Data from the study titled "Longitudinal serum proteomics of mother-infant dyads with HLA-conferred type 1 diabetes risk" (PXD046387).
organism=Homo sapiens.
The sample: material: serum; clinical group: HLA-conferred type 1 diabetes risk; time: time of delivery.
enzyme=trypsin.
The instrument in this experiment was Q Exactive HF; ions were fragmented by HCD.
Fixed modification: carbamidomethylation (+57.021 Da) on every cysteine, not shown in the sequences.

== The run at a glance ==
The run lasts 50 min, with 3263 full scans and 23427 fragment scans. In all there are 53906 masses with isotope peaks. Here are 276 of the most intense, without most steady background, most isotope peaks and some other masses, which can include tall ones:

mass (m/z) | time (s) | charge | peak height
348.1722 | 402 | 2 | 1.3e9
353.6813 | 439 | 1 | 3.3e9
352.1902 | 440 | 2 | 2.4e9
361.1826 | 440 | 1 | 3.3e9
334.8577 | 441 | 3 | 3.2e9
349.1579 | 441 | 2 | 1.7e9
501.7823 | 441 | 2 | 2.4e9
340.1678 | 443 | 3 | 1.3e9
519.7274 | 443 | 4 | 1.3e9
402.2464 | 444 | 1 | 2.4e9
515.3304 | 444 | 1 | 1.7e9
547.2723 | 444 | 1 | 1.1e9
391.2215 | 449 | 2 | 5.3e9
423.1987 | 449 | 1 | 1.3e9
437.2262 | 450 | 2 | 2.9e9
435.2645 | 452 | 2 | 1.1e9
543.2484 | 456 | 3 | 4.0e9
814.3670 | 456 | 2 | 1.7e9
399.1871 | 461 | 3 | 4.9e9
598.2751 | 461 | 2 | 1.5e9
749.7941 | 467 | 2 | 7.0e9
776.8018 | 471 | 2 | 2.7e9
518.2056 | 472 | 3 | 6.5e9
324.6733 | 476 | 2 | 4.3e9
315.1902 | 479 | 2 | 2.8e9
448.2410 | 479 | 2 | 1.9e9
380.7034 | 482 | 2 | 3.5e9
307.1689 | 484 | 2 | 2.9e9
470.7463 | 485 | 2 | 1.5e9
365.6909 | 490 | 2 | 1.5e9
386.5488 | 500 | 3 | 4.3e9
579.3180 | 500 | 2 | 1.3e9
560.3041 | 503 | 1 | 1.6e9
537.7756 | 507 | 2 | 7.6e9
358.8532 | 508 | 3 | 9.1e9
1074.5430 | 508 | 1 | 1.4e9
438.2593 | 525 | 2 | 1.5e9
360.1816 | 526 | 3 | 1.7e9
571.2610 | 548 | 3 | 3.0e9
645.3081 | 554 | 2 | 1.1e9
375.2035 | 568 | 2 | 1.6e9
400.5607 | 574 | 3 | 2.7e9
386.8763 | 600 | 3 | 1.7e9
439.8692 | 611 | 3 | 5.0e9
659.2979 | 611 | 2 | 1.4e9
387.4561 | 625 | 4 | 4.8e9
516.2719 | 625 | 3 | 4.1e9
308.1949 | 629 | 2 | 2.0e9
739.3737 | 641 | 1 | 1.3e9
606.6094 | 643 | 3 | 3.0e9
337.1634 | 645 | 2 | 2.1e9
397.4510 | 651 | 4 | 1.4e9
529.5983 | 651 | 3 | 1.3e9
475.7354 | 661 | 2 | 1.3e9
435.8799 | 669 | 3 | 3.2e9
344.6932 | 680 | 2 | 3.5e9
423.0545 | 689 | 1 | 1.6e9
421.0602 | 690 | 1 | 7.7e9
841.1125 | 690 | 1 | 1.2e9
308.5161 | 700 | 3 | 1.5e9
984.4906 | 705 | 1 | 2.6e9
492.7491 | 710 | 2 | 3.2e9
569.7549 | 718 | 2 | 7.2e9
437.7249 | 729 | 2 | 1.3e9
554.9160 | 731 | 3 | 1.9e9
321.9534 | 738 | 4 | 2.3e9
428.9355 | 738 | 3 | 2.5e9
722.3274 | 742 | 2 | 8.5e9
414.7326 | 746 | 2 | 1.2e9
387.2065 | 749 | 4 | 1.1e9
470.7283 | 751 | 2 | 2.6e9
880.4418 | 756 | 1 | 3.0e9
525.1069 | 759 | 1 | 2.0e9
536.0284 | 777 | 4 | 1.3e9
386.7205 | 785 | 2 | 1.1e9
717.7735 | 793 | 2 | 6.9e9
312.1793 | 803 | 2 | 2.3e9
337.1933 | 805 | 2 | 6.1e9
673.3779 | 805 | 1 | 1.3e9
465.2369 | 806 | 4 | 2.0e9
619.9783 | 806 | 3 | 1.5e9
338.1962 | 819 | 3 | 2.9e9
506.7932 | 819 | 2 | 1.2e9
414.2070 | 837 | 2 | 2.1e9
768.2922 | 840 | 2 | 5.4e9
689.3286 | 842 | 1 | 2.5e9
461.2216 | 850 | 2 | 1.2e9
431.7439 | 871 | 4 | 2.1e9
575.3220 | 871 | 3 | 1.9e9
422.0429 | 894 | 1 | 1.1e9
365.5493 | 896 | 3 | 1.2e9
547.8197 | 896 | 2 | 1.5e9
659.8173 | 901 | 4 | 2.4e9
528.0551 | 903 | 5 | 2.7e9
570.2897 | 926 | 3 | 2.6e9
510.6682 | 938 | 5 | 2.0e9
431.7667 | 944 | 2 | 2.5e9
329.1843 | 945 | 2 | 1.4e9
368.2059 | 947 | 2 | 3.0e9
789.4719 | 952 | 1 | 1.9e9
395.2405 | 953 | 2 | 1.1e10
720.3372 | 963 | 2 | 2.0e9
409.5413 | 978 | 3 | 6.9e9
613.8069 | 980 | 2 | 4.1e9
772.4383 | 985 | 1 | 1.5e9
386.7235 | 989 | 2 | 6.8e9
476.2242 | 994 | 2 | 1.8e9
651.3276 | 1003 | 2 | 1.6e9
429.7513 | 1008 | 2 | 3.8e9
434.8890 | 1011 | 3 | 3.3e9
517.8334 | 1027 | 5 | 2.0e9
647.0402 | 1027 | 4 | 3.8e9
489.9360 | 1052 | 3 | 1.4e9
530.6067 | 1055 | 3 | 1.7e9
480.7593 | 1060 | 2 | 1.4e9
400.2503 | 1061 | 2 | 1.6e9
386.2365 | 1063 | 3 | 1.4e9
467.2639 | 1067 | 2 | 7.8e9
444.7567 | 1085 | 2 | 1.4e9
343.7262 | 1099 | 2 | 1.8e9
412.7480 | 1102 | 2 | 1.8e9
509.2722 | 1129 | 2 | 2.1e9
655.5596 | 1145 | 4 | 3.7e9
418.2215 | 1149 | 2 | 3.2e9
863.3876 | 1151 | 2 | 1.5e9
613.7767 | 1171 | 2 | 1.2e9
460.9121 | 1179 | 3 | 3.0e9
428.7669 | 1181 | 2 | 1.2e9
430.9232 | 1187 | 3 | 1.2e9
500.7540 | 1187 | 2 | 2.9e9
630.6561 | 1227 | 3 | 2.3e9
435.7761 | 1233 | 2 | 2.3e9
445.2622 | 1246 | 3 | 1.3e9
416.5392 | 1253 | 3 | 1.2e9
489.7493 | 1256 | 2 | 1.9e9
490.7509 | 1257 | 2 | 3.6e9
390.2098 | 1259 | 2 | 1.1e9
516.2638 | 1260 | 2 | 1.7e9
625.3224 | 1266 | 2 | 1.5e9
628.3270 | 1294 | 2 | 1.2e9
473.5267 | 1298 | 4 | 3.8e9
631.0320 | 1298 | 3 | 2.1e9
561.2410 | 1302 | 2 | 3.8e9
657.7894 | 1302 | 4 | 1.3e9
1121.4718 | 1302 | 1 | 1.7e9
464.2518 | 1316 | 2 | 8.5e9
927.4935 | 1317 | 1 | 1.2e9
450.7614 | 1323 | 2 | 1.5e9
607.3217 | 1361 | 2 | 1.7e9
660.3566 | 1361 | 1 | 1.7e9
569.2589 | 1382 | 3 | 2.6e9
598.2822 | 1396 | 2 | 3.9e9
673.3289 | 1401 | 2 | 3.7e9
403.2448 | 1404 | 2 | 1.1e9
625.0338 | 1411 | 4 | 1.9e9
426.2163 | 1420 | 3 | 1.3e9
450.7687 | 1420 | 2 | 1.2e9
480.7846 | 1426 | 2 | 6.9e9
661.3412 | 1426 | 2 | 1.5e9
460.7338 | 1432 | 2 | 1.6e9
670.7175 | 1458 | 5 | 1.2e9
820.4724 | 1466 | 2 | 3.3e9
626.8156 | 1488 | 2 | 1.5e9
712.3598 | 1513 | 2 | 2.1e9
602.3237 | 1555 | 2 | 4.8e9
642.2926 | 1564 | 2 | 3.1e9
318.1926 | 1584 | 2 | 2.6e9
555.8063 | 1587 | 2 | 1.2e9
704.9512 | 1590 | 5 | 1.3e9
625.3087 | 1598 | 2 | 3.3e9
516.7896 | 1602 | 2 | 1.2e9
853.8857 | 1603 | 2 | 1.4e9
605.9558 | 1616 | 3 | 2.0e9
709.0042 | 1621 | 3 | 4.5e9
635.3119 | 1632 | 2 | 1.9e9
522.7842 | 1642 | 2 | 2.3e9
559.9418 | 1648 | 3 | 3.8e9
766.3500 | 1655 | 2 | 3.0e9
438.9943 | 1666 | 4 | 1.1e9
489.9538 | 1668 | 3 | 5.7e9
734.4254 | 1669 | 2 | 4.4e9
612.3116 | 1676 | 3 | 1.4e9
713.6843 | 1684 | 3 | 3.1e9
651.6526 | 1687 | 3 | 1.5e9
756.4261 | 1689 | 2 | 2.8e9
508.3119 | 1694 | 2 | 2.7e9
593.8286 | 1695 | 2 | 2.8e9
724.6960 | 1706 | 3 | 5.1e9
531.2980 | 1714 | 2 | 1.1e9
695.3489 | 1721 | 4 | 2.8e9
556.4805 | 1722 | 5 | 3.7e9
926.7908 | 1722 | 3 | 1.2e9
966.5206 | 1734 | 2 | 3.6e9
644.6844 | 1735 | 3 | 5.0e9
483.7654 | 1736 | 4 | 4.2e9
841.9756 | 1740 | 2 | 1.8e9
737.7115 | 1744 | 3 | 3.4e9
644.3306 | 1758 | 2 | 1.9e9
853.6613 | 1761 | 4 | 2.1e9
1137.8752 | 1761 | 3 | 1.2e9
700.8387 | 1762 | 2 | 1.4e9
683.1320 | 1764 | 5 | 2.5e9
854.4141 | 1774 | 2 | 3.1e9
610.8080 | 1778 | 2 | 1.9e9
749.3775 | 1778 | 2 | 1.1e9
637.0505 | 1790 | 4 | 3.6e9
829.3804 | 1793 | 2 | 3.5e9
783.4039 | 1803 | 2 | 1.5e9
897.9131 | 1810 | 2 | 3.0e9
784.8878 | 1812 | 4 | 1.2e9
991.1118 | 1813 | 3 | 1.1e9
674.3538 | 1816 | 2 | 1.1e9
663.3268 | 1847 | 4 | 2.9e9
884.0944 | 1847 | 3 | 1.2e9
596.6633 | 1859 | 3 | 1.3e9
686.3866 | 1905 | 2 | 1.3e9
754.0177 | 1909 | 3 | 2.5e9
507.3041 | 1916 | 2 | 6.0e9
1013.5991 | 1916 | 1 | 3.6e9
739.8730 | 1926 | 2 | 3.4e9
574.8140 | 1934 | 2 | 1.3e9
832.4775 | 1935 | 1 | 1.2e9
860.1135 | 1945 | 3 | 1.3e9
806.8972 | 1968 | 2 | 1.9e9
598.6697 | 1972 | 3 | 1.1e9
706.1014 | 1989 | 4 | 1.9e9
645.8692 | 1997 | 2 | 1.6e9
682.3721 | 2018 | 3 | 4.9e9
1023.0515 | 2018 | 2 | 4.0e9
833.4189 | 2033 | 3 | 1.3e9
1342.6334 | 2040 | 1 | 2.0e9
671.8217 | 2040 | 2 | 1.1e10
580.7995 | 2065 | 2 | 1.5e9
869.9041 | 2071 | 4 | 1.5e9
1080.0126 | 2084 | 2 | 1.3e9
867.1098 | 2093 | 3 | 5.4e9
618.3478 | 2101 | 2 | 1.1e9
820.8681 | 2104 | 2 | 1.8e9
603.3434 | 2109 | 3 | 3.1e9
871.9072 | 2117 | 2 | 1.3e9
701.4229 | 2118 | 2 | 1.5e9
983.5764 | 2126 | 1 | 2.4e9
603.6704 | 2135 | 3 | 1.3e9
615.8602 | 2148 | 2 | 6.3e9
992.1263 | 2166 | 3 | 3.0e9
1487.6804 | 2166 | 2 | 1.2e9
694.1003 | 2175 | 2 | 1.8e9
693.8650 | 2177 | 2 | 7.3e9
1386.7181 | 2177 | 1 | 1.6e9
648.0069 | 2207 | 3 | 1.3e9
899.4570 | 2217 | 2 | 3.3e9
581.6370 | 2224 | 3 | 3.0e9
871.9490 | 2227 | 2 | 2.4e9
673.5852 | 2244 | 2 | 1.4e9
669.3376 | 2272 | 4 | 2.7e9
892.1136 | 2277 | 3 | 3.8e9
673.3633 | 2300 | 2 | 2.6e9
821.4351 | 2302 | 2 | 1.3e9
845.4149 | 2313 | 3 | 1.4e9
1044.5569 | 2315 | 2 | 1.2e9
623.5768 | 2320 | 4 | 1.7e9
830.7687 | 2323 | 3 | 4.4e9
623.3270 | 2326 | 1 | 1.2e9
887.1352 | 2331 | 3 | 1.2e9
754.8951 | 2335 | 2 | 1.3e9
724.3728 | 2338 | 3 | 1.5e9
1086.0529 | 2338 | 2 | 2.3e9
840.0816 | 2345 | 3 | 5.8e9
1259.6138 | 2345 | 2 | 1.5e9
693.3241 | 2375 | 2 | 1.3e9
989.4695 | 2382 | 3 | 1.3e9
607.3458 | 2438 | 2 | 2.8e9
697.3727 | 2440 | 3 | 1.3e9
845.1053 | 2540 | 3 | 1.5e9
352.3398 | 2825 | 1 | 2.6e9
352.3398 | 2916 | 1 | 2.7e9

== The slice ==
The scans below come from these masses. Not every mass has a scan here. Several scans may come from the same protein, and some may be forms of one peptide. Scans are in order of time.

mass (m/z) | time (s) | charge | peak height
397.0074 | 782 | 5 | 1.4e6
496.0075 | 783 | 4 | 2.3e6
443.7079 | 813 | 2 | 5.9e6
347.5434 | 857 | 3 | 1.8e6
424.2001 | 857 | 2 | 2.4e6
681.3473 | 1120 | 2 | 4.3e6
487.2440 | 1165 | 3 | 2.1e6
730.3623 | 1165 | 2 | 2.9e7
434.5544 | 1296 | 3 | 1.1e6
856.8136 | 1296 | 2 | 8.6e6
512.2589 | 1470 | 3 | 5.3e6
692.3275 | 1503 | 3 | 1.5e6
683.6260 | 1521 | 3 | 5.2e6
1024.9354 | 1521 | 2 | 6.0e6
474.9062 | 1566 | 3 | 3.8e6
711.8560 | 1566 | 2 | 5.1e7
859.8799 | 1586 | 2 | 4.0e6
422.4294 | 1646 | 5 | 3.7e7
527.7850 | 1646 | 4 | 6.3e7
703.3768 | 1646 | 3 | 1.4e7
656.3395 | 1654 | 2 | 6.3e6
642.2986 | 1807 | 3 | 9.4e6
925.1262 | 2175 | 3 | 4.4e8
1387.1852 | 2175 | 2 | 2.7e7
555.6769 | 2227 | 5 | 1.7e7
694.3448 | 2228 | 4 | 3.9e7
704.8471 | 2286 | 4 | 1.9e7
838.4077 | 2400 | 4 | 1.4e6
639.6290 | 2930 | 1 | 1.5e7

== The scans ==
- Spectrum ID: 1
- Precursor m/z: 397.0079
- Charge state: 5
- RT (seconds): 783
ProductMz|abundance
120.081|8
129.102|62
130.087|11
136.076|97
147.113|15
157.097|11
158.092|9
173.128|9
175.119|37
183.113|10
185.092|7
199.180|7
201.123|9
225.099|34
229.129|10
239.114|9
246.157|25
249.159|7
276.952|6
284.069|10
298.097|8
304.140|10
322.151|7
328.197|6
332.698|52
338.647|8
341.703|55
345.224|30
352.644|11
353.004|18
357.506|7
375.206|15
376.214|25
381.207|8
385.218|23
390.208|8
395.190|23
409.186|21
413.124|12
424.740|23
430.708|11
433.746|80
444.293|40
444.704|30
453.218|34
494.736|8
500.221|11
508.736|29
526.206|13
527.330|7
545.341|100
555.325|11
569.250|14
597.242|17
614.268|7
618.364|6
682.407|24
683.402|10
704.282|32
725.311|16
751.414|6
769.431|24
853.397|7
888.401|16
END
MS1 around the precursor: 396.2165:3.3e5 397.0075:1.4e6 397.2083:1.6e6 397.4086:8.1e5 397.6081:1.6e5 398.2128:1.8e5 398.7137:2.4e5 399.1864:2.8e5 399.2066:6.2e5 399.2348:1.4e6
Proposed sequence: YKDCHLAQVPSHTVVAR (confidence 98%)
Fragment matches: 545.34 = y5; 136.08 = imm Y; 433.75 = y8 2+; 341.70 = y6 2+; 332.70 = y6-H2O 2+; 444.29 = y4; 175.12 = y1; 225.10 = SH internal; 704.28 = b5; 345.22 = y3; 444.70 = b7 2+; 508.74 = b8 2+; 376.21 = y7-H2O 2+; 246.16 = y2; 769.43 = y7; 385.22 = y7 2+; 424.74 = y8-H2O 2+; 409.19 = b6 2+; 888.40 = b7; 526.21 = DCHL internal; 413.12 = DCH internal; 157.10 = PS-CO internal; 500.22 = b8-NH3 2+; 352.64 = b5 2+; 229.13 = y2-NH3; 304.14 = PSH-H2O internal; 183.11 = TV-H2O internal; 201.12 = TV internal; 239.11 = HT internal; 158.09 = y1-NH3; 173.13 = TV-CO internal; 298.10 = CH internal; 185.09 = PS internal; 527.33 = y5-H2O; 322.15 = PSH internal; 751.41 = y7-H2O; 328.20 = y3-NH3

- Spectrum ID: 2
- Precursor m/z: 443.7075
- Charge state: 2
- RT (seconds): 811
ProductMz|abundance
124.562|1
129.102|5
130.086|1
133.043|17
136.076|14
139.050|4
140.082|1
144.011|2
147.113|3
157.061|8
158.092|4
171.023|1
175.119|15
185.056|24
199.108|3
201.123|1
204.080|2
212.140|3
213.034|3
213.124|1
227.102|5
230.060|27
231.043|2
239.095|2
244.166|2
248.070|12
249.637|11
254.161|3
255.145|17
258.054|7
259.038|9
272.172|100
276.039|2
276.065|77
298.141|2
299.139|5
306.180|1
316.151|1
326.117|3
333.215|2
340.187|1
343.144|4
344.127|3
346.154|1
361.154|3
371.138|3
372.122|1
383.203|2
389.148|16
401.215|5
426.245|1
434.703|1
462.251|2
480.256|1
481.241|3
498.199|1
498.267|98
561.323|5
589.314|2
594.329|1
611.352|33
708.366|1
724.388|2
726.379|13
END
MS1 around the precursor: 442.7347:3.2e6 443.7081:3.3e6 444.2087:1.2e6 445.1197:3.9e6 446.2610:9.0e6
Proposed sequence: CDLPEPR (confidence 99%)
Fragment matches: 272.17 = y2; 498.27 = y4; 276.07 = b2; 611.35 = y5; 133.04 = a1; 255.15 = y2-NH3; 389.15 = b3; 175.12 = y1; 726.38 = y6; 248.07 = a2; 249.64 = y4 2+; 258.05 = b2-H2O; 227.10 = PE internal; 401.22 = y3; 158.09 = y1-NH3; 361.15 = a3; 481.24 = y4-NH3; 371.14 = b3-H2O; 199.11 = PE-CO internal; 254.16 = y2-H2O; 383.20 = y3-H2O; 434.70 = precursor-H2O 2+; 340.19 = LPE internal; 306.18 = y5 2+; 708.37 = y6-H2O; 594.33 = y5-NH3; 480.26 = y4-H2O

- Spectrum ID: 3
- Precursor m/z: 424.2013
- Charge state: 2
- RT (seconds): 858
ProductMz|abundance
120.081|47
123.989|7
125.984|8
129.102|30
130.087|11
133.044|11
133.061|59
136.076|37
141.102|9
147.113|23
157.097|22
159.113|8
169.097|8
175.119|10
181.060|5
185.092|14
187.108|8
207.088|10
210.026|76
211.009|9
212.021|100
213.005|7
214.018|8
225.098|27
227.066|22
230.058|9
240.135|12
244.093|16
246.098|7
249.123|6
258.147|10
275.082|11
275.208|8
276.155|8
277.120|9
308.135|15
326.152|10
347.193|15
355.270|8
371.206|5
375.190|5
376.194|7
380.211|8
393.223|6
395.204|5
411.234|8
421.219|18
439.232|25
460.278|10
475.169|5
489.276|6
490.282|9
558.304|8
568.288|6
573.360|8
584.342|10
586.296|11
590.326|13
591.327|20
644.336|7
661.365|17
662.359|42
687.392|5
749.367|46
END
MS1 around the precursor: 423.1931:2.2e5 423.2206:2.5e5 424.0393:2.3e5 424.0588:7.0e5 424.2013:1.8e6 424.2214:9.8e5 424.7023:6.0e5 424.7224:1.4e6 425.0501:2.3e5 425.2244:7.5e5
Proposed sequence: HSTIFEN (confidence 95%)
Fragment matches: 133.06 = y1; 120.08 = imm F; 225.10 = b2; 439.23 = b4; 421.22 = b4-H2O; 244.09 = y2-H2O; 308.14 = b3-H2O; 586.30 = b5; 326.15 = b3; 207.09 = b2-H2O; 411.23 = a4; 558.30 = a5; 568.29 = b5-H2O

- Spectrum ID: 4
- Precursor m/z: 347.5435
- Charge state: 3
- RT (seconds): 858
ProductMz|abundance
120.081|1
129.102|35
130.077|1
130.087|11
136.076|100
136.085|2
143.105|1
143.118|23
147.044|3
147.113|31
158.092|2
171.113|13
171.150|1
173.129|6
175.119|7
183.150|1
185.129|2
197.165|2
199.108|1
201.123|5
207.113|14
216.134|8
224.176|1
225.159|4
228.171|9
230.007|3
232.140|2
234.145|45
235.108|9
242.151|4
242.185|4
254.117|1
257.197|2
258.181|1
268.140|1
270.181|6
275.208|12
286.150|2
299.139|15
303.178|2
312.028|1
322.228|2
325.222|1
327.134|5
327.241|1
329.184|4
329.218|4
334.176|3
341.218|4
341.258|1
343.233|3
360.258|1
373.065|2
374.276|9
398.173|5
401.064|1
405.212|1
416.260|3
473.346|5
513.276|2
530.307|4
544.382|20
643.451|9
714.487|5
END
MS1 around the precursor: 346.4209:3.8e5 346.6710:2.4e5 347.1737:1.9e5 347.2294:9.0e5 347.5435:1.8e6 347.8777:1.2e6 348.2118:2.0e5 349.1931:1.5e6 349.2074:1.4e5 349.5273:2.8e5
Proposed sequence: YYAVAVVKK (confidence 99%)
Fragment matches: 136.08 = imm Y; 129.10 = y1-H2O; 147.11 = y1; 143.12 = AV-CO internal; 544.38 = y5; 299.14 = a2; 207.11 = YA-CO internal; 171.11 = AV internal; 275.21 = y2; 130.09 = y1-NH3; 228.17 = VK internal; 374.28 = y3; 643.45 = y6; 235.11 = YA internal; 270.18 = VAV internal; 473.35 = y4; 327.13 = b2; 714.49 = y7; 398.17 = b3; 242.15 = AVA internal; 341.22 = AVAV internal; 334.18 = YAV internal; 257.20 = y2-H2O; 322.23 = y6 2+; 258.18 = y2-NH3; 405.21 = YAVA internal; 327.24 = VVK internal

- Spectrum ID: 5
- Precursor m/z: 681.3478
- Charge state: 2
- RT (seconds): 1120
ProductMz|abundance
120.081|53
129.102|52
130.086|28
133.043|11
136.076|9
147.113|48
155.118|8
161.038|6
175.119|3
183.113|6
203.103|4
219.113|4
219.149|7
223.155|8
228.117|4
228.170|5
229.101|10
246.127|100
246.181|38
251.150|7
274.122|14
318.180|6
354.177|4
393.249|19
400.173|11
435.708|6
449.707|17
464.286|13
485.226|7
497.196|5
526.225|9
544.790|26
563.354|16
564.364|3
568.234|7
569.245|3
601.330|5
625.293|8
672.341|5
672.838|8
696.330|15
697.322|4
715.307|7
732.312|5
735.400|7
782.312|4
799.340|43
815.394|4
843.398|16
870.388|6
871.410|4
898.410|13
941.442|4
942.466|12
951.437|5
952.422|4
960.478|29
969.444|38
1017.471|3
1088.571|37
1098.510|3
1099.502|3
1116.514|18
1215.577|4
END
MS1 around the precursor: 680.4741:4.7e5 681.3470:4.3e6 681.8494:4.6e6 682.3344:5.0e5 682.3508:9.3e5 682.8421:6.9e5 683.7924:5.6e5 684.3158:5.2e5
Proposed sequence: CLKD(-h2o)GAGDVAFVK (confidence 80%); another sequence or form (confidence 20%)
Fragment matches: 246.13 = a2; 120.08 = imm F; 129.10 = y1-H2O; 147.11 = y1; 799.34 = b8; 246.18 = y2; 969.44 = b10; 1088.57 = y11; 960.48 = y10; 130.09 = y1-NH3; 544.79 = y11 2+; 393.25 = y3; 1116.51 = b11; 449.71 = b9 2+; 563.35 = y5; 274.12 = b2; 464.29 = y4; 898.41 = b9; 942.47 = y10-H2O; 400.17 = b8 2+; 133.04 = a1; 672.84 = precursor-NH3 2+; 485.23 = b10 2+; 735.40 = y7; 318.18 = VAF internal; 228.17 = y2-H2O; 601.33 = y12 2+; 672.34 = precursor-H2O 2+; 951.44 = b10-H2O; 219.11 = AF internal; 1215.58 = b12; 952.42 = b10-NH3; 782.31 = b8-NH3; 354.18 = KD(-h2o)GA internal; 1098.51 = b11-H2O

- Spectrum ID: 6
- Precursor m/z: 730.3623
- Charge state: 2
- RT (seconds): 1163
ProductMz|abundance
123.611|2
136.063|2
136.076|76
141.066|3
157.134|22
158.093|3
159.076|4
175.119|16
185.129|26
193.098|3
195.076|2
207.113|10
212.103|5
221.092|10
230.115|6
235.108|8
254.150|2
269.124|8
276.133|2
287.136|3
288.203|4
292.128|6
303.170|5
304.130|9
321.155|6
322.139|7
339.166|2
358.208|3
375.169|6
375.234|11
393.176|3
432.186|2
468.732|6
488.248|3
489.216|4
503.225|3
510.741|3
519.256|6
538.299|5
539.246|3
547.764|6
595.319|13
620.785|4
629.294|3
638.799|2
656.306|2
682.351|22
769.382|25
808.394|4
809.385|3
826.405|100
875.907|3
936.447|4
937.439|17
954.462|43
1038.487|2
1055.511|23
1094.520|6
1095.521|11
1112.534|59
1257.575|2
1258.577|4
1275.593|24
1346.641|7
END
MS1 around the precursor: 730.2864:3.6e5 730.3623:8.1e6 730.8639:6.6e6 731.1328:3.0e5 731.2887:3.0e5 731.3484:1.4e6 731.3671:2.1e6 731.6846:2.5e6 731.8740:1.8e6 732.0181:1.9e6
Proposed sequence: IAYGTQGSSGYSLR (confidence 99%)
Fragment matches: 826.41 = y8; 136.08 = imm Y; 1112.53 = y11; 954.46 = y9; 185.13 = b2; 769.38 = y7; 1275.59 = y12; 1055.51 = y10; 157.13 = a2; 682.35 = y6; 937.44 = y9-NH3; 175.12 = y1; 595.32 = y5; 375.23 = y3; 221.09 = YG internal; 207.11 = AY-CO internal; 304.13 = YGT-H2O internal; 235.11 = AY internal; 269.12 = GTQ-H2O internal; 322.14 = YGT internal; 1346.64 = y13; 1094.52 = y11-H2O; 230.12 = TQ internal; 547.76 = y11-H2O 2+; 292.13 = AYG internal; 468.73 = y9-H2O 2+; 519.26 = y10-H2O 2+; 212.10 = TQ-H2O internal; 538.30 = y4; 288.20 = y2; 808.39 = y8-H2O; 936.45 = y9-H2O; 159.08 = GT internal; 1258.58 = y12-NH3; 629.29 = y12-H2O 2+; 393.18 = AYGT internal; 141.07 = GT-H2O internal; 193.10 = YG-CO internal; 158.09 = y1-NH3; 287.14 = GTQ internal; 488.25 = b5-H2O; 809.39 = y8-NH3; 358.21 = y3-NH3; 1257.58 = y12-H2O; 1038.49 = y10-NH3

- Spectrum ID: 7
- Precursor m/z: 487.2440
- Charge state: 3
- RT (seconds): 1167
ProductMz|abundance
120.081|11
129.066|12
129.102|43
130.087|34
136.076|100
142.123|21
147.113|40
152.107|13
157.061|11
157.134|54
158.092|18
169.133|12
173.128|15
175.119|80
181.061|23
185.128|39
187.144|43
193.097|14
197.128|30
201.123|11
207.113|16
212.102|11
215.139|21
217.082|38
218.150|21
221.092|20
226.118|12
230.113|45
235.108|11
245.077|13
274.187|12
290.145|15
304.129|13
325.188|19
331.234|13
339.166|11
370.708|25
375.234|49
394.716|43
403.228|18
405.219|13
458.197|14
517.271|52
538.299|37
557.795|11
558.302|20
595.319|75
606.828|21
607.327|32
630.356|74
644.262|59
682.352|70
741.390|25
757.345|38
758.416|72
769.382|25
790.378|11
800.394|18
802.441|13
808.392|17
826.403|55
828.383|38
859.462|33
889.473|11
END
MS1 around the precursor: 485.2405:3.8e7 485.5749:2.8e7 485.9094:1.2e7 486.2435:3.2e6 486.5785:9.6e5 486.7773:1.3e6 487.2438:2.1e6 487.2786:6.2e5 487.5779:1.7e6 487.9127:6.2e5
The same neutral mass as scan 6, in a different charge state and at about the same time. Shared peaks include that scan's b2, y1, y3, y4, y5, y6, y7 and y8.
Proposed sequence: IAYGTQGSSGYSLR (confidence 99%)
Fragment matches: 136.08 = imm Y; 175.12 = y1; 595.32 = y5; 682.35 = y6; 826.40 = y8; 157.13 = a2; 375.23 = y3; 185.13 = b2; 538.30 = y4; 769.38 = y7; 158.09 = y1-NH3; 808.39 = y8-H2O; 405.22 = b4

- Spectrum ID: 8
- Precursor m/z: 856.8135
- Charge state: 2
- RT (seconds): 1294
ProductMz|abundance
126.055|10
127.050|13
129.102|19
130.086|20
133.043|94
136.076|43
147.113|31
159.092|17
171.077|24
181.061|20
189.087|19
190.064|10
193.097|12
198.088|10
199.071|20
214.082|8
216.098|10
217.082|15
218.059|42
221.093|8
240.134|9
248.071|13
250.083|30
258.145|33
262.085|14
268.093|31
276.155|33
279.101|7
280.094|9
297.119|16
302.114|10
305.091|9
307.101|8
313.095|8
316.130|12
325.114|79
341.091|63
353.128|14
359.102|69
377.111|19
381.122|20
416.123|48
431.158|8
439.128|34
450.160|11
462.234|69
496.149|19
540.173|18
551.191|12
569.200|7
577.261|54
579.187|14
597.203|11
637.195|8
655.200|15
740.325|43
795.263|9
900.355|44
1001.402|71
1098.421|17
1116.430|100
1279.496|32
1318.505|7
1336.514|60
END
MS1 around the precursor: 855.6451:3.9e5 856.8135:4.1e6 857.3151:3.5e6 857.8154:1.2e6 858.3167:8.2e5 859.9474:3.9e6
Proposed sequence: ESCGYDTCYDWEK (confidence 99%)
Fragment matches: 1116.43 = y8; 133.04 = imm C(cam); 1001.40 = y7; 359.10 = b3-H2O; 462.23 = y3; 1336.51 = y10; 577.26 = y4; 416.12 = b4-H2O; 900.36 = y6; 740.33 = y5; 136.08 = imm Y; 218.06 = CG internal; 439.13 = CYD internal; 258.15 = y2-H2O; 276.16 = y2; 1279.50 = y9; 147.11 = y1; 381.12 = CGY internal; 130.09 = y1-NH3; 199.07 = b2-H2O; 377.11 = b3; 189.09 = a2; 129.10 = y1-H2O; 496.15 = CGYD internal; 540.17 = YDTC internal; 1098.42 = y8-H2O; 159.09 = imm W; 217.08 = b2; 262.09 = TC internal; 579.19 = b5-H2O; 248.07 = SC internal; 316.13 = WE internal; 193.10 = GY-CO internal; 597.20 = b5; 302.11 = DW internal; 190.06 = CG-CO internal; 305.09 = SCG internal; 795.26 = b7-H2O; 431.16 = DWE internal; 221.09 = GY internal; 1318.51 = y10-H2O; 569.20 = a5

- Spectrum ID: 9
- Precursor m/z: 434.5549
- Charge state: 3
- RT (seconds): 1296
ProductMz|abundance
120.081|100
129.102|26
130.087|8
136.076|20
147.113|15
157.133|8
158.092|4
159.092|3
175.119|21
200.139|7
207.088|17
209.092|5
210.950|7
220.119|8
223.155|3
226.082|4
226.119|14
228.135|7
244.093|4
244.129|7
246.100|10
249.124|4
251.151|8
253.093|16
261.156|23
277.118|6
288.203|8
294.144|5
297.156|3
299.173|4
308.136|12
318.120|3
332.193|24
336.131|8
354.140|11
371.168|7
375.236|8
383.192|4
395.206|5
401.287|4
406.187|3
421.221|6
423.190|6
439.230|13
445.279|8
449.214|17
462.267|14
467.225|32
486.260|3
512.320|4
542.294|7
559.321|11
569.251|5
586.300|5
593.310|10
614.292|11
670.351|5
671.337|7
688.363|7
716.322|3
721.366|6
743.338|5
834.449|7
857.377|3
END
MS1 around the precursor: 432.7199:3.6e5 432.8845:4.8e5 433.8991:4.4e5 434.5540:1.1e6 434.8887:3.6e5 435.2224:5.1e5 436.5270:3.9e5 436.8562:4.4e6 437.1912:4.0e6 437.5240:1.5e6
Proposed sequence: (fo)-HSTIFENLANK (confidence 55%); HS(fo)TIFENLANK (confidence 35%); another sequence or form (confidence 10%)
Localization is not certain.
Fragment matches under the best match: 120.08 = imm F; 467.23 = b4; 129.10 = y1-H2O; 332.19 = y3; 261.16 = y2; 449.21 = b4-H2O; 253.09 = b2; 147.11 = y1; 439.23 = a4; 614.29 = b5; 354.14 = b3; 559.32 = y5; 445.28 = y4; 336.13 = b3-H2O; 130.09 = y1-NH3; 688.36 = y6; 671.34 = y6-NH3; 542.29 = y5-NH3; 228.14 = NL internal; 244.13 = y2-NH3; 200.14 = NL-CO internal; 277.12 = FE internal; 743.34 = b6; 586.30 = a5; 670.35 = y6-H2O; 299.17 = NLA internal; 249.12 = FE-CO internal; 244.09 = EN internal; 226.08 = EN-H2O internal; 857.38 = b7

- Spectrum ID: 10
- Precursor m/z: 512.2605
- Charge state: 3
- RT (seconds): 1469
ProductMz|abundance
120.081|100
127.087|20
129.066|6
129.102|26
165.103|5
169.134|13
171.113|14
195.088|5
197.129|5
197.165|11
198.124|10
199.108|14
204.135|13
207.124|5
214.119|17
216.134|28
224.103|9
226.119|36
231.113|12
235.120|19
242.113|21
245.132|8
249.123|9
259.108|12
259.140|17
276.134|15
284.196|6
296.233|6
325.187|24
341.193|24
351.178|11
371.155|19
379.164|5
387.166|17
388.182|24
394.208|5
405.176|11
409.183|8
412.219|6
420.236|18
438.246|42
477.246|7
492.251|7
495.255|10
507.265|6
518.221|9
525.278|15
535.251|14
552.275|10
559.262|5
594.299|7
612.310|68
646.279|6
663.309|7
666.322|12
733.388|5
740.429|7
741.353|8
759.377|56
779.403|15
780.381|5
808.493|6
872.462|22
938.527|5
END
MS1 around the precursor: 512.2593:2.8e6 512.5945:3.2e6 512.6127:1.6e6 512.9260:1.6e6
Proposed sequence: (carb)-SKEFQLFSSPHGK (confidence 85%); another sequence or form (confidence 15%)
Fragment matches: 120.08 = imm F; 612.31 = y6; 759.38 = y7; 438.25 = y4; 129.10 = y1-H2O; 341.19 = y3; 388.18 = b3; 872.46 = y8; 242.11 = b2-NH3; 371.16 = b3-NH3; 235.12 = PH internal; 420.24 = y4-H2O; 387.17 = EFQ-H2O internal; 259.14 = b2; 525.28 = y5; 276.13 = FQ internal; 535.25 = b4; 204.14 = y2; 666.32 = b11 2+; 405.18 = EFQ internal; 518.22 = b4-NH3; 409.18 = SSPH internal; 663.31 = b5; 594.30 = y6-H2O; 492.25 = y9-NH3 2+; 507.27 = y5-H2O; 646.28 = b5-NH3; 207.12 = PH-CO internal; 195.09 = HG internal

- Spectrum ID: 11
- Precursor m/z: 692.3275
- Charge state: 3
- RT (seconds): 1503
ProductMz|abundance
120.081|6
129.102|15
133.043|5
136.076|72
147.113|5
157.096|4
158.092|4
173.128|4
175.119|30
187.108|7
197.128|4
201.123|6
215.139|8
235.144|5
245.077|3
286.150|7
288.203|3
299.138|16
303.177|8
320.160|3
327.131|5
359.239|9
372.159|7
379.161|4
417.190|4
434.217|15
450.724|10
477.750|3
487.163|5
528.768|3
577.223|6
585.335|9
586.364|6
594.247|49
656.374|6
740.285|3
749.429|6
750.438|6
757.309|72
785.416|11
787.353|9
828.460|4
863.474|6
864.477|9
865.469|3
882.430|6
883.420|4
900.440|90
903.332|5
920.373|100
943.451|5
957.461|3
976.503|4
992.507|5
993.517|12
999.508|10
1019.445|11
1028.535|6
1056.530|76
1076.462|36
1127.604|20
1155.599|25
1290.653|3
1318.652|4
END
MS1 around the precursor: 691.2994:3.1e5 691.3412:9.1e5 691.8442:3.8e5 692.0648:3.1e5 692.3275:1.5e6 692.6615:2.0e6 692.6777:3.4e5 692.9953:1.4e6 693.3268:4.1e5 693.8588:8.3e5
Proposed sequence: ISRVEAEDVGVYYCMQR (confidence 99%)
Fragment matches: 920.37 = y6; 900.44 = b8; 1056.53 = b10; 136.08 = imm Y; 757.31 = y5; 594.25 = y4; 1076.46 = y8; 175.12 = y1; 1155.60 = b11; 1127.60 = a11; 299.14 = YY-CO internal; 129.10 = VG-CO internal; 434.22 = y3; 1019.45 = y7; 785.42 = b7; 999.51 = b9; 450.72 = b8 2+; 585.34 = b5; 303.18 = y2; 286.15 = y2-NH3; 201.12 = b2; 1028.54 = a10; 882.43 = b8-H2O; 656.37 = b6; 577.22 = y4-NH3; 133.04 = imm C(cam); 487.16 = YYC internal; 327.13 = YY internal; 1318.65 = b12; 173.13 = a2; 883.42 = b8-NH3; 379.16 = y5 2+; 157.10 = VG internal; 417.19 = y3-NH3; 158.09 = y1-NH3; 245.08 = ED internal; 740.29 = y5-NH3; 320.16 = GVY internal; 528.77 = b10 2+
Likely also present: EIM(ox)ENYNIALR (2+), giving 288.20 = y2; 359.24 = y3; 586.36 = y5; 749.43 = y6; 863.47 = y7

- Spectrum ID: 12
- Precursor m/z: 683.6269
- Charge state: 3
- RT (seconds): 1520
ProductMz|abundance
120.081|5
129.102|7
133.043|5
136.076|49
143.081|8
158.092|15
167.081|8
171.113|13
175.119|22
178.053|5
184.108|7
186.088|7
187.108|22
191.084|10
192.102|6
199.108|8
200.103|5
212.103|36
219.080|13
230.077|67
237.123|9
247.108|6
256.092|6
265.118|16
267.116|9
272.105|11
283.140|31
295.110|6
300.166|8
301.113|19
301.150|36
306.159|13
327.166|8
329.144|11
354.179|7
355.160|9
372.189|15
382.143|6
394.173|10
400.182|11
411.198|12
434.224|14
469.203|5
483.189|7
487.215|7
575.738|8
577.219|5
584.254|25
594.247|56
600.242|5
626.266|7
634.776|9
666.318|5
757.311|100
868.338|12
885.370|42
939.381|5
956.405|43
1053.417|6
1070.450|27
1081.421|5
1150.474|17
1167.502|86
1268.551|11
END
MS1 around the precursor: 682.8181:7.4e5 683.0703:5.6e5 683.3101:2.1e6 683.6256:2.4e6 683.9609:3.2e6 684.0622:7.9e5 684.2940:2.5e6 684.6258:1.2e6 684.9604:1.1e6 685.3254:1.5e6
Proposed sequence: GGDVASMYTPNAQYCQMR (confidence 99%)
Fragment matches: 757.31 = y5; 1167.50 = y9; 230.08 = b3; 594.25 = y4; 136.08 = imm Y; 956.41 = y7; 885.37 = y6; 212.10 = PN internal; 301.15 = a4; 283.14 = PNA internal; 1070.45 = y8; 584.25 = y9 2+; 175.12 = y1; 1150.47 = y9-NH3; 265.12 = YT internal; 158.09 = y1-NH3; 372.19 = a5; 306.16 = y2; 219.08 = SM internal; 171.11 = VA internal; 868.34 = y6-NH3; 411.20 = PNAQ internal; 1268.55 = y10; 400.18 = b5; 329.14 = b4; 191.08 = SM-CO internal; 267.12 = MY-CO internal; 634.78 = y10 2+; 237.12 = YT-CO internal; 199.11 = TP internal; 575.74 = y9-NH3 2+; 487.22 = b6; 626.27 = y10-NH3 2+; 483.19 = SMYT internal; 186.09 = NA internal; 184.11 = PN-CO internal; 295.11 = MY internal; 382.14 = SMY internal; 1053.42 = y8-NH3; 247.11 = YT-H2O internal; 577.22 = y4-NH3; 939.38 = y7-NH3; 469.20 = b6-H2O; 600.24 = b7-H2O; 133.04 = imm C(cam); 200.10 = AQ internal

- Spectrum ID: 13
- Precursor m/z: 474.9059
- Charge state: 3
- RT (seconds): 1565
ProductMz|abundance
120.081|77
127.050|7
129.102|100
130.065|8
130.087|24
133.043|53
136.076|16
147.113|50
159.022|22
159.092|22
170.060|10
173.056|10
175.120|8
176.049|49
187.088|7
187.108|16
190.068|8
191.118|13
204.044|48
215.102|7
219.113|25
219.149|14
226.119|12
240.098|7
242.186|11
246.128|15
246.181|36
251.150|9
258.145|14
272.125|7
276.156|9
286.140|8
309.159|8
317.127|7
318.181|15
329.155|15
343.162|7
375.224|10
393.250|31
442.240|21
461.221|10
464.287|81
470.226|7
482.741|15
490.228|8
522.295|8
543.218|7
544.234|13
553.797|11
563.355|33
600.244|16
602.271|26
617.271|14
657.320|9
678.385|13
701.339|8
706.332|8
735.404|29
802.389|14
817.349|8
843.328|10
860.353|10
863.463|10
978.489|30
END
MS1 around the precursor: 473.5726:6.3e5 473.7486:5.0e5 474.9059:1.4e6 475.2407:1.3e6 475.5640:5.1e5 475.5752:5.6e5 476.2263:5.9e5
Proposed sequence: (carb)-CLKDGAGDVAFVK (confidence 90%)
Fragment matches: 129.10 = y1-H2O; 464.29 = y4; 120.08 = imm F; 133.04 = imm C(cam); 147.11 = y1; 176.05 = a1; 204.04 = b1; 246.18 = y2; 563.36 = y5; 393.25 = y3; 978.49 = y10; 735.40 = y7; 219.11 = AF internal; 130.09 = y1-NH3; 600.24 = b5-NH3; 187.11 = DV-CO internal; 318.18 = VAF internal; 617.27 = b5; 678.39 = y6; 191.12 = AF-CO internal; 242.19 = LK internal; 553.80 = y11 2+; 863.46 = y9; 860.35 = b8; 843.33 = b8-NH3; 173.06 = DG internal; 286.14 = DVA internal; 317.13 = b2; 272.13 = GDV internal; 343.16 = AGDV internal; 215.10 = DV internal

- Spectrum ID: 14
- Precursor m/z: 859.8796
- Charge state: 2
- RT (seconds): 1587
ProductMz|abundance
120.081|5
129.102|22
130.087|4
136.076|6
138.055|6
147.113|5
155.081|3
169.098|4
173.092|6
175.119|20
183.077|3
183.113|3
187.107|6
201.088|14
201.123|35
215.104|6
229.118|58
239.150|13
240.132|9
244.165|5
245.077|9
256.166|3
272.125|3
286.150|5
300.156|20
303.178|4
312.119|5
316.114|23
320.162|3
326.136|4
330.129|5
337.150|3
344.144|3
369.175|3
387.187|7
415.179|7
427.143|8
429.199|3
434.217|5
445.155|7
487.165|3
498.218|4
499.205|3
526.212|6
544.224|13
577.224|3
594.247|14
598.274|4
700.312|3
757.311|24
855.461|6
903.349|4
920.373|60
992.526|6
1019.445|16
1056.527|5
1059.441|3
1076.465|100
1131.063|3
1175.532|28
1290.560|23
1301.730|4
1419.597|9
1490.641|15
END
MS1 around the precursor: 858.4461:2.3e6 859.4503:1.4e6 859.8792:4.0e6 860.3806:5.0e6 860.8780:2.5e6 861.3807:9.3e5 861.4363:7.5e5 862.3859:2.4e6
Relative to scan 11, the neutral mass is about 356.22 Da lighter. Recurring here: that scan's y1, y2, y3, y4, y5, y6, y7 and y8. Shifted by that mass: that scan's b5 to 229.12 (b2 here), b6 to 300.16 (b3 here), b7 to 429.20 (b4 here), b8 to 544.22 (b5 here), b10 to 700.31 (b7 here).
Proposed sequence: VEAEDVGVYYCMQR (confidence 99%)
Fragment matches: 1076.47 = y8; 920.37 = y6; 229.12 = b2; 201.12 = a2; 1175.53 = y9; 757.31 = y5; 316.11 = AED internal; 1290.56 = y10; 175.12 = y1; 300.16 = b3; 1019.45 = y7; 1490.64 = y12; 201.09 = EA internal; 594.25 = y4; 544.22 = b5; 245.08 = ED internal; 1419.60 = y11; 445.16 = EAED internal; 415.18 = AEDV internal; 173.09 = EA-CO internal; 215.10 = DV internal; 136.08 = imm Y; 187.11 = DV-CO internal; 526.21 = b5-H2O; 312.12 = EAE-H2O internal; 286.15 = y2-NH3; 330.13 = EAE internal; 434.22 = y3; 303.18 = y2; 326.14 = EDV-H2O internal; 903.35 = y6-NH3; 700.31 = b7; 487.17 = YYC internal; 577.22 = y4-NH3; 272.13 = DVG internal; 429.20 = b4; 1059.44 = y8-NH3; 183.08 = EA-H2O internal; 344.14 = EDV internal; 320.16 = GVY internal; 256.17 = VGV internal

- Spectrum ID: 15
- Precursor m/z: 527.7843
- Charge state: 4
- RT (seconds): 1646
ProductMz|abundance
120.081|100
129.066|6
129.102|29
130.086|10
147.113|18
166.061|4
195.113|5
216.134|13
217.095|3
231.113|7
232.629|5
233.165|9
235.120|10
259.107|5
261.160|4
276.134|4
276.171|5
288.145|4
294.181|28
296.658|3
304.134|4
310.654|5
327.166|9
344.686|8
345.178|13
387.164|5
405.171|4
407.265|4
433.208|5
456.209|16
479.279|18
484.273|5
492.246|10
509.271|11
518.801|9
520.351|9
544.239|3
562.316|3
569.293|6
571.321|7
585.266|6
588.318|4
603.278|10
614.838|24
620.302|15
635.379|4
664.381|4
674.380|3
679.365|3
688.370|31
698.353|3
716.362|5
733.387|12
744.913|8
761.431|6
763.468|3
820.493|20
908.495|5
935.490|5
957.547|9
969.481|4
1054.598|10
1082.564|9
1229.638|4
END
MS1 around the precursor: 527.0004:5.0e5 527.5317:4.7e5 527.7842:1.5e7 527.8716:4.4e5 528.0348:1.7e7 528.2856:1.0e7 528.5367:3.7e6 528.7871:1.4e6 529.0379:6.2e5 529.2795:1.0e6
Proposed sequence: SKEFQLFSSPHGKDLLFK (confidence 99%)
Fragment matches: 120.08 = imm F; 688.37 = y12 2+; 129.10 = y1-H2O; 294.18 = y2; 614.84 = y11 2+; 820.49 = y7; 147.11 = y1; 479.28 = y8 2+; 620.30 = b5; 216.13 = b2; 345.18 = b3; 733.39 = b6; 492.25 = b4; 603.28 = b5-NH3; 130.09 = y1-NH3; 1054.60 = y9; 235.12 = PH internal; 518.80 = y9-H2O 2+; 233.17 = LF-CO internal; 327.17 = b3-H2O; 520.35 = y4; 957.55 = y8; 744.91 = y13 2+; 571.32 = y10 2+; 310.65 = b5 2+; 716.36 = b6-NH3; 276.17 = y2-H2O; 276.13 = FQ internal; 407.27 = y3; 261.16 = LF internal; 635.38 = y5; 679.37 = y12-H2O 2+; 763.47 = y6; 562.32 = y10-H2O 2+

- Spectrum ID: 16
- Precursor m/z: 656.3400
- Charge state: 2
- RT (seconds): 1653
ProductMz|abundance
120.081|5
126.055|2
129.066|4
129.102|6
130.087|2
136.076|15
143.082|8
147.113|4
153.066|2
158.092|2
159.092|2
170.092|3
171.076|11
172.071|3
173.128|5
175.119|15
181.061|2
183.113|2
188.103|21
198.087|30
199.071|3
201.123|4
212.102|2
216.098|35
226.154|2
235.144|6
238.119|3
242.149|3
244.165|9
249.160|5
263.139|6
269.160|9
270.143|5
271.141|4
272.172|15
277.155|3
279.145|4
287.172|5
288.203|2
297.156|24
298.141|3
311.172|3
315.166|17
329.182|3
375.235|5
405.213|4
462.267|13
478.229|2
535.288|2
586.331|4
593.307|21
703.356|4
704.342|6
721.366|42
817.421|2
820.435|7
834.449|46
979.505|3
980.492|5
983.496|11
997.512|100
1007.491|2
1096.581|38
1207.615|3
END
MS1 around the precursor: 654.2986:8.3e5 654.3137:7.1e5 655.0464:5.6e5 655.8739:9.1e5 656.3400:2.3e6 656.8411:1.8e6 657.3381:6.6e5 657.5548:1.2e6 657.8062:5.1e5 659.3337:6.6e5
Proposed sequence: NTLYLQM(ox)GSLR (confidence 99%)
Fragment matches: 1096.58 = y9; 216.10 = b2; 198.09 = b2-H2O; 188.10 = a2; 136.08 = imm Y; 175.12 = y1; 983.50 = y8; 820.44 = y7; 375.24 = y3; 405.21 = YLQ internal; 199.07 = b2-NH3; 329.18 = b3; 311.17 = b3-H2O; 288.20 = y2; 158.09 = y1-NH3

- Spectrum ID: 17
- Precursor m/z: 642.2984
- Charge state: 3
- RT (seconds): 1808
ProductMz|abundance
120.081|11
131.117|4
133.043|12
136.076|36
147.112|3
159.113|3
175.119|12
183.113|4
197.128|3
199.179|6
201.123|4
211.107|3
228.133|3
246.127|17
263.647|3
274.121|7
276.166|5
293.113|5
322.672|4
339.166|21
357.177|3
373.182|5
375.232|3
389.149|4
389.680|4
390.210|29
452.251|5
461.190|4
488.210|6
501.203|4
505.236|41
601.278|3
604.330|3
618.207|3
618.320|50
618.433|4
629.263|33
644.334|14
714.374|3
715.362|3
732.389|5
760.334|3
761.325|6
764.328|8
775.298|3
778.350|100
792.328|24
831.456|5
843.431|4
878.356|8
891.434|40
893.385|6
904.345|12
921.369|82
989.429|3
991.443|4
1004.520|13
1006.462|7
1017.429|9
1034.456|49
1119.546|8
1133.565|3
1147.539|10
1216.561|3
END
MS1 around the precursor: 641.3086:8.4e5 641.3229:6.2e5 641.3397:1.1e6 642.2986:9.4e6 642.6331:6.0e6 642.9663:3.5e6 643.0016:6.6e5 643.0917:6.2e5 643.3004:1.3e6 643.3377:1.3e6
Proposed sequence: (carb)-ADRDQYELLCLDNTR (confidence 80%); another sequence or form (confidence 20%)
Fragment matches: 778.35 = y6; 921.37 = b7; 618.32 = y5; 1034.46 = b8; 505.24 = y4; 891.43 = y7; 136.08 = imm Y; 629.26 = b5; 390.21 = y3; 792.33 = b6; 246.13 = LC-CO internal; 1004.52 = y8; 133.04 = imm C(cam); 175.12 = y1; 904.35 = b7-NH3; 1147.54 = b9; 1017.43 = b8-NH3; 764.33 = a6; 1119.55 = a9; 1006.46 = a8; 274.12 = LC internal; 488.21 = y4-NH3; 761.33 = y6-NH3; 373.18 = y3-NH3; 276.17 = y2; 293.11 = YE internal; 501.20 = b4; 389.68 = y6 2+; 461.19 = b7 2+; 389.15 = CLD internal; 760.33 = y6-H2O; 775.30 = b6-NH3; 1133.57 = y9

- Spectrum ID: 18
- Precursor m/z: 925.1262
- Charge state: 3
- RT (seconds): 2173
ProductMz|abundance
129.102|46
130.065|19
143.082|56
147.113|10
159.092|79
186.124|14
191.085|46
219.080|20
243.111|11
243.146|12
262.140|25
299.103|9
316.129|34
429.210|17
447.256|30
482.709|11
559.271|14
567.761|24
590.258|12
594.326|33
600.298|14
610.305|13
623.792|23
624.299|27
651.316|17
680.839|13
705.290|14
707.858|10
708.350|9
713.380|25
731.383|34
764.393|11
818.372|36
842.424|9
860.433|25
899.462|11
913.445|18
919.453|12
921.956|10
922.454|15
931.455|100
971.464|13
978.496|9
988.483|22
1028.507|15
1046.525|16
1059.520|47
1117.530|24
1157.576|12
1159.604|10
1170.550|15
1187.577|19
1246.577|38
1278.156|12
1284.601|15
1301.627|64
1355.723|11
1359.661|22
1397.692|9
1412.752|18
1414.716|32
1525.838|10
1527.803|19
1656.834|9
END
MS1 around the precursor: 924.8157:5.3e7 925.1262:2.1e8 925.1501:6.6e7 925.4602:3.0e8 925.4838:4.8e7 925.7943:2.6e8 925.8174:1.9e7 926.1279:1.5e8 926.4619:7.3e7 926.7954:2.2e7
Proposed sequence: SMGGKEDLIWELLNQAQEHFGKDK (confidence 99%)
Fragment matches: 931.46 = b9; 159.09 = imm W; 1301.63 = y11; 1059.52 = y9; 191.09 = a2; 129.10 = y1-H2O; 1246.58 = b11; 818.37 = b8; 731.38 = y6; 316.13 = WE internal; 594.33 = y5; 1414.72 = y12; 447.26 = y4; 624.30 = b11 2+ M+1; 860.43 = y7; 262.14 = y2; 713.38 = y6-H2O; 1117.53 = b10; 623.79 = b11 2+; 1359.66 = b12; 988.48 = y8; 219.08 = b2; 1187.58 = y10; 1527.80 = y13; 913.45 = b9-H2O; 429.21 = IWE internal; 651.32 = y11 2+; 1284.60 = y11-NH3; 1170.55 = y10-NH3; 922.45 = y15 2+ M+1; 559.27 = b10 2+; 705.29 = b7; 186.12 = GK internal; 971.46 = y8-NH3; 590.26 = b6; 1278.16 = y22 2+; 919.45 = precursor-NH3 3+; 243.15 = GGK internal; 243.11 = NQ internal; 764.39 = y13 2+; 147.11 = y1; 921.96 = y15 2+; 707.86 = y12 2+; 978.50 = y16 2+; 842.42 = y7-H2O; 1656.83 = y14; 1397.69 = y12-NH3

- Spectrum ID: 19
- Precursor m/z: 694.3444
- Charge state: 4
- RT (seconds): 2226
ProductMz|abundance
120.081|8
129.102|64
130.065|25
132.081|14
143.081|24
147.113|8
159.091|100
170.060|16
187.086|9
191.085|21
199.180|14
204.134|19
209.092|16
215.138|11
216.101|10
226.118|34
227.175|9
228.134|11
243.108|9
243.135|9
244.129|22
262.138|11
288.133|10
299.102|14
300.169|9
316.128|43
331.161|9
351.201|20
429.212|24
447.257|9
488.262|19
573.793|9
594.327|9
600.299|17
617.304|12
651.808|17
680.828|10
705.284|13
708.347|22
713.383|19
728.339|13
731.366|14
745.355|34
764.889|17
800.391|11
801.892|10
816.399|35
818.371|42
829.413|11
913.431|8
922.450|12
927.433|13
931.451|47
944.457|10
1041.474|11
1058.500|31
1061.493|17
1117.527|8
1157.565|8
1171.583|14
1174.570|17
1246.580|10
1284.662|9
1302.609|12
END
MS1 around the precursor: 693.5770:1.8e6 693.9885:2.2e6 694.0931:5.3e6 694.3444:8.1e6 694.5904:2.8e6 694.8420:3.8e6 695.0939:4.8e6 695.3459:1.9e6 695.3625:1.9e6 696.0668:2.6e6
Relative to scan 18, the neutral mass is about 0.99 Da heavier. Shared peaks include that scan's b8, b9, b10, b11, y1, y2, y4 and y5. Moved by the same mass, divided by the ion's charge: that scan's y11 to 1302.61, y11 2+ to 651.81, y12 2+ to 708.35, y13 2+ to 764.89, y15 2+ to 922.45.
Proposed sequence: SMGGKEDLIWELLN(deam)QAQEHFGKDK (confidence 60%); SMGGKEDLIWELLNQ(deam)AQEHFGKDK (confidence 20%); SMGGKEDLIWELLNQAQ(deam)EHFGKDK (confidence 20%)
Localization is not certain.
Fragment matches under the best match: 159.09 = imm W; 129.10 = y1-H2O; 931.45 = b9; 818.37 = b8; 429.21 = IWE internal; 244.13 = y2-H2O; 708.35 = y12 2+; 191.09 = a2; 713.38 = y6-H2O; 651.81 = y11 2+; 764.89 = y13 2+; 705.28 = b7; 1302.61 = y11; 922.45 = y15 2+; 262.14 = y2; 829.41 = y14 2+; 1246.58 = b11; 447.26 = y4; 594.33 = y5; 120.08 = imm F; 1157.57 = y19 2+; 913.43 = b9-H2O; 147.11 = y1; 1117.53 = b10

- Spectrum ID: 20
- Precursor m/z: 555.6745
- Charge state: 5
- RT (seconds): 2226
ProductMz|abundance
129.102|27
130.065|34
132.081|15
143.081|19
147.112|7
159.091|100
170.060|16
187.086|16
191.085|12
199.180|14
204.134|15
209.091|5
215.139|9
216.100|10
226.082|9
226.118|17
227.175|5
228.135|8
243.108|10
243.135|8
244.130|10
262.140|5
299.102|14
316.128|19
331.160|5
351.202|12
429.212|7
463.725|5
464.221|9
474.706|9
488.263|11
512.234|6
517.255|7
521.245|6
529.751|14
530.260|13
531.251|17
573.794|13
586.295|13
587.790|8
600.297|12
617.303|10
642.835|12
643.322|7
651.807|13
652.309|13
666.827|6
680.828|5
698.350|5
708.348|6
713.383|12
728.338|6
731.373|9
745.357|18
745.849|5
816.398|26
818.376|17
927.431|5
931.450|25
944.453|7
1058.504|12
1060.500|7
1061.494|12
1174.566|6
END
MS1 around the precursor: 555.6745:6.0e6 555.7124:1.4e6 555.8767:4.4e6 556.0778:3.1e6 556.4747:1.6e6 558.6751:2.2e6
Proposed sequence: SMGGKEDLIWELLNQAQ(deam)EHFGKDK (confidence 45%); SMGGKEDLIWELLN(deam)QAQEHFGKDK (confidence 30%); SMGGKEDLIWELLNQ(deam)AQEHFGKDK (confidence 15%); another sequence or form (confidence 10%)
Localization is not certain.
Fragment matches under the best match: 159.09 = imm W; 129.10 = y1-H2O; 931.45 = b9; 818.38 = b8; 652.31 = y11 2+ M+1; 651.81 = y11 2+; 191.09 = a2; 713.38 = y6-H2O; 244.13 = y2-H2O; 731.37 = y6; 147.11 = y1; 1060.50 = y9; 429.21 = IWE internal; 708.35 = y12 2+; 262.14 = y2

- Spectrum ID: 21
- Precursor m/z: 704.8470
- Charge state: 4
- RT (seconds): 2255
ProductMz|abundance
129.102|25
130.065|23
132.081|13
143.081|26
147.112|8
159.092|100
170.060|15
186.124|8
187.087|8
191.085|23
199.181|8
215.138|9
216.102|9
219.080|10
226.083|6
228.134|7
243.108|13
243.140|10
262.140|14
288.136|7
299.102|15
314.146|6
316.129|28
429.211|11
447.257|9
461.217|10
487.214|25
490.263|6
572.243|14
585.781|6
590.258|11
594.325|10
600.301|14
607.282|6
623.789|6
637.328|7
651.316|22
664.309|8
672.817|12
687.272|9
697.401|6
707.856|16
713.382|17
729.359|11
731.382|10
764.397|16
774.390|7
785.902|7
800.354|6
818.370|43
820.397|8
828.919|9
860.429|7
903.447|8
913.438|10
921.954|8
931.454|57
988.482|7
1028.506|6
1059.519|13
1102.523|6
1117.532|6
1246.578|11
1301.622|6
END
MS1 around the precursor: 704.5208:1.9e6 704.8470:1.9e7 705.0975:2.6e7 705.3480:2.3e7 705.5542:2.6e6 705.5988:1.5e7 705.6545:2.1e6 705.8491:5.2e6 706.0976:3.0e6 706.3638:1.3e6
Proposed sequence: not identified

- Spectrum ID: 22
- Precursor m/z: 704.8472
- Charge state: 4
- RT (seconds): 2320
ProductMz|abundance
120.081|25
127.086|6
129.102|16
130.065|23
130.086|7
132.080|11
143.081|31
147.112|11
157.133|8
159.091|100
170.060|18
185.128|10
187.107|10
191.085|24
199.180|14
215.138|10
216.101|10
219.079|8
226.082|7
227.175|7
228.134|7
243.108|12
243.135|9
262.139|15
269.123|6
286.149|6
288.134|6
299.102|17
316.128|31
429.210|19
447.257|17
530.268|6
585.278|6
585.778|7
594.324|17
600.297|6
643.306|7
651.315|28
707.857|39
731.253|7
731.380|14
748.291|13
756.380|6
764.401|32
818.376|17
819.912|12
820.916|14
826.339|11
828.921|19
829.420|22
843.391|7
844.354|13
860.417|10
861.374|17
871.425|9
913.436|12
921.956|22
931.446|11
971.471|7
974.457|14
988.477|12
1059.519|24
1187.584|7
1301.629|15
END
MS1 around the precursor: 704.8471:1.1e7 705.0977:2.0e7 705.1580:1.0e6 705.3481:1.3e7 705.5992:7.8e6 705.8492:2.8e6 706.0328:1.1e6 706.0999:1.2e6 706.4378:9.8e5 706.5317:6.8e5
Relative to scan 18, this peptide measures about 43.00 Da heavier. Shared peaks include scan 18's y8, y9, y10, y11, y11 2+, y12 2+, y13 2+ and y15 2+. Shifted by that mass: that scan's b7 to 748.29, b8 to 861.37, b9 to 974.46.
Proposed sequence: (carb)-SMGGKEDLIWELLNQAQEHFGKDK (confidence 80%); SMGGK(carb)EDLIWELLNQAQEHFGKDK (confidence 5%); another sequence or form (confidence 15%)
Localization is not certain.
Fragment matches under the best match: 159.09 = imm W; 707.86 = y12 2+; 764.40 = y13 2+; 316.13 = WE internal; 651.32 = y11 2+; 120.08 = imm F; 1059.52 = y9; 829.42 = y14 2+ M+1; 921.96 = y15 2+; 828.92 = y14 2+; 429.21 = IWE internal; 594.32 = y5; 861.37 = b8; 447.26 = y4; 129.10 = y1-H2O; 1301.63 = y11; 262.14 = y2; 974.46 = b9; 731.38 = y6; 199.18 = LI-CO internal; 748.29 = b7; 844.35 = b8-NH3; 819.91 = y14-H2O 2+; 913.44 = y15-NH3 2+; 988.48 = y8; 243.11 = NQ internal; 147.11 = y1; 860.42 = y7; 187.11 = y3-NH3 2+; 215.14 = EL-CO internal; 243.14 = EL internal; 585.78 = y10-NH3 2+; 1187.58 = y10; 227.18 = LI internal; 130.09 = y1-NH3; 228.13 = LN internal; 843.39 = y7-NH3; 288.13 = WE-CO internal; 530.27 = y9 2+

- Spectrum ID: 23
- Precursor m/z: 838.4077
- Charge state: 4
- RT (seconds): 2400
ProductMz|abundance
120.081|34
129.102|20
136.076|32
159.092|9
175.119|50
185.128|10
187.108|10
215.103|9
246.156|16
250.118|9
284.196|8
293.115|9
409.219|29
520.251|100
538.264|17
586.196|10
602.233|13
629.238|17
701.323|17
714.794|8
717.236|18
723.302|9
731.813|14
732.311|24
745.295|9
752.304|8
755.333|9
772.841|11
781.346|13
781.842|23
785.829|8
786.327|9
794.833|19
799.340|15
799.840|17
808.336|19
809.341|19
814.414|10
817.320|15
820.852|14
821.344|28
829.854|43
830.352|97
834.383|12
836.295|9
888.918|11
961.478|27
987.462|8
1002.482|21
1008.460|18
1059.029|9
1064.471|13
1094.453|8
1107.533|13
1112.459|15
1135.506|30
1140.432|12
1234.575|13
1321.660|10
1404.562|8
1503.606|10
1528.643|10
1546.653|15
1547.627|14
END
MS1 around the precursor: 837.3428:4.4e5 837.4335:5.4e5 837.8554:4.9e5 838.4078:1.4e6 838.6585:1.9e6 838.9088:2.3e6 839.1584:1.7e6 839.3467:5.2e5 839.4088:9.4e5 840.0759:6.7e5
Proposed sequence: DFGTHYITEAVLGGIYEYTLVMNKEAMER (confidence 90%)
Fragment matches: 175.12 = y1; 120.08 = imm F; 136.08 = imm Y; 1135.51 = b10; 1002.48 = y17 2+; 1008.46 = y8; 1064.47 = b9; 1107.53 = y9; 1234.58 = b11; 834.38 = b7; 888.92 = y14 2+; 1321.66 = y11; 1059.03 = y18 2+; 284.20 = AVL internal

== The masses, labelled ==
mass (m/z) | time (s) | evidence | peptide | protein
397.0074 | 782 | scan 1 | YKDCHLAQVPSHTVVAR | TF
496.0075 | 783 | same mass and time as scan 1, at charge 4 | YKDCHLAQVPSHTVVAR | TF
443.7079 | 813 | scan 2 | CDLPEPR | TF
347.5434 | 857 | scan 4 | YYAVAVVKK | TF (or a close relative)
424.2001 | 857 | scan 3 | HSTIFEN | TF
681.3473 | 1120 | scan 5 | CLKD(-h2o)GAGDVAFVK (uncertain) | TF, if the peptide is right
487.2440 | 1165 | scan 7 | IAYGTQGSSGYSLR | KLKB1
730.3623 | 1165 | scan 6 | IAYGTQGSSGYSLR | KLKB1
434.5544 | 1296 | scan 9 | (fo)-HSTIFENLANK (site uncertain) | TF
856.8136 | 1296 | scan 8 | ESCGYDTCYDWEK | C6
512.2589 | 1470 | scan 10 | (carb)-SKEFQLFSSPHGK | TF
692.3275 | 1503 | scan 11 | ISRVEAEDVGVYYCMQR | IGKV2-40
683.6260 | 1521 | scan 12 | GGDVASMYTPNAQYCQMR | KLKB1
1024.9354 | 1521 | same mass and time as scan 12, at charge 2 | GGDVASMYTPNAQYCQMR | KLKB1
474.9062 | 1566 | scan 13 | (carb)-CLKDGAGDVAFVK | TF
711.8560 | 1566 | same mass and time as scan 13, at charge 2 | (carb)-CLKDGAGDVAFVK | TF
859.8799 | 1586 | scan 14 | VEAEDVGVYYCMQR | IGKV2-40
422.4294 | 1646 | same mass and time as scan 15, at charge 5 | SKEFQLFSSPHGKDLLFK | TF
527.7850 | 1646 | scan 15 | SKEFQLFSSPHGKDLLFK | TF
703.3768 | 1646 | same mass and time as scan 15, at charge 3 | SKEFQLFSSPHGKDLLFK | TF
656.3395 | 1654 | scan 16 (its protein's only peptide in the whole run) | NTLYLQM(ox)GSLR | IGHV3-64 (rests on one peptide)
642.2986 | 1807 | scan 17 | (carb)-ADRDQYELLCLDNTR (uncertain) | TF, if the peptide is right
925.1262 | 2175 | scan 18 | SMGGKEDLIWELLNQAQEHFGKDK | TF
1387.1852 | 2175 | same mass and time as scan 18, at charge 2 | SMGGKEDLIWELLNQAQEHFGKDK | TF
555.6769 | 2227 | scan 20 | SMGGKEDLIWELLNQAQ(deam)EHFGKDK (site uncertain) | TF
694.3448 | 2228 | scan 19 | SMGGKEDLIWELLN(deam)QAQEHFGKDK (site uncertain) | TF
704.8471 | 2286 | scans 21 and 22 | (carb)-SMGGKEDLIWELLNQAQEHFGKDK (site uncertain) | TF
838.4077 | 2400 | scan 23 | DFGTHYITEAVLGGIYEYTLVMNKEAMER | C8B
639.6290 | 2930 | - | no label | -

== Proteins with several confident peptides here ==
- Scans 1, 2, 3, 4, 9, 10, 13, 15, 18, 19, 20 and 22: 9 peptides of Serotransferrin (TF, P02787). These scans cover residues 114-122, 156-162, 213-236 and 257-315 of its 698 residues. 1 of the peptides could also come from a close relative. Scans 5 and 17 may belong here too.
- Scans 6, 7 and 12: 2 peptides of Plasma kallikrein (KLKB1, P03952). These scans cover residues 33-50 and 360-373 of its 638 residues.
- Scans 11 and 14: 2 peptides of Immunoglobulin kappa variable 2-40 (IGKV2-40, A0A087WW87). These scans cover residues 101-117 of its 121 residues.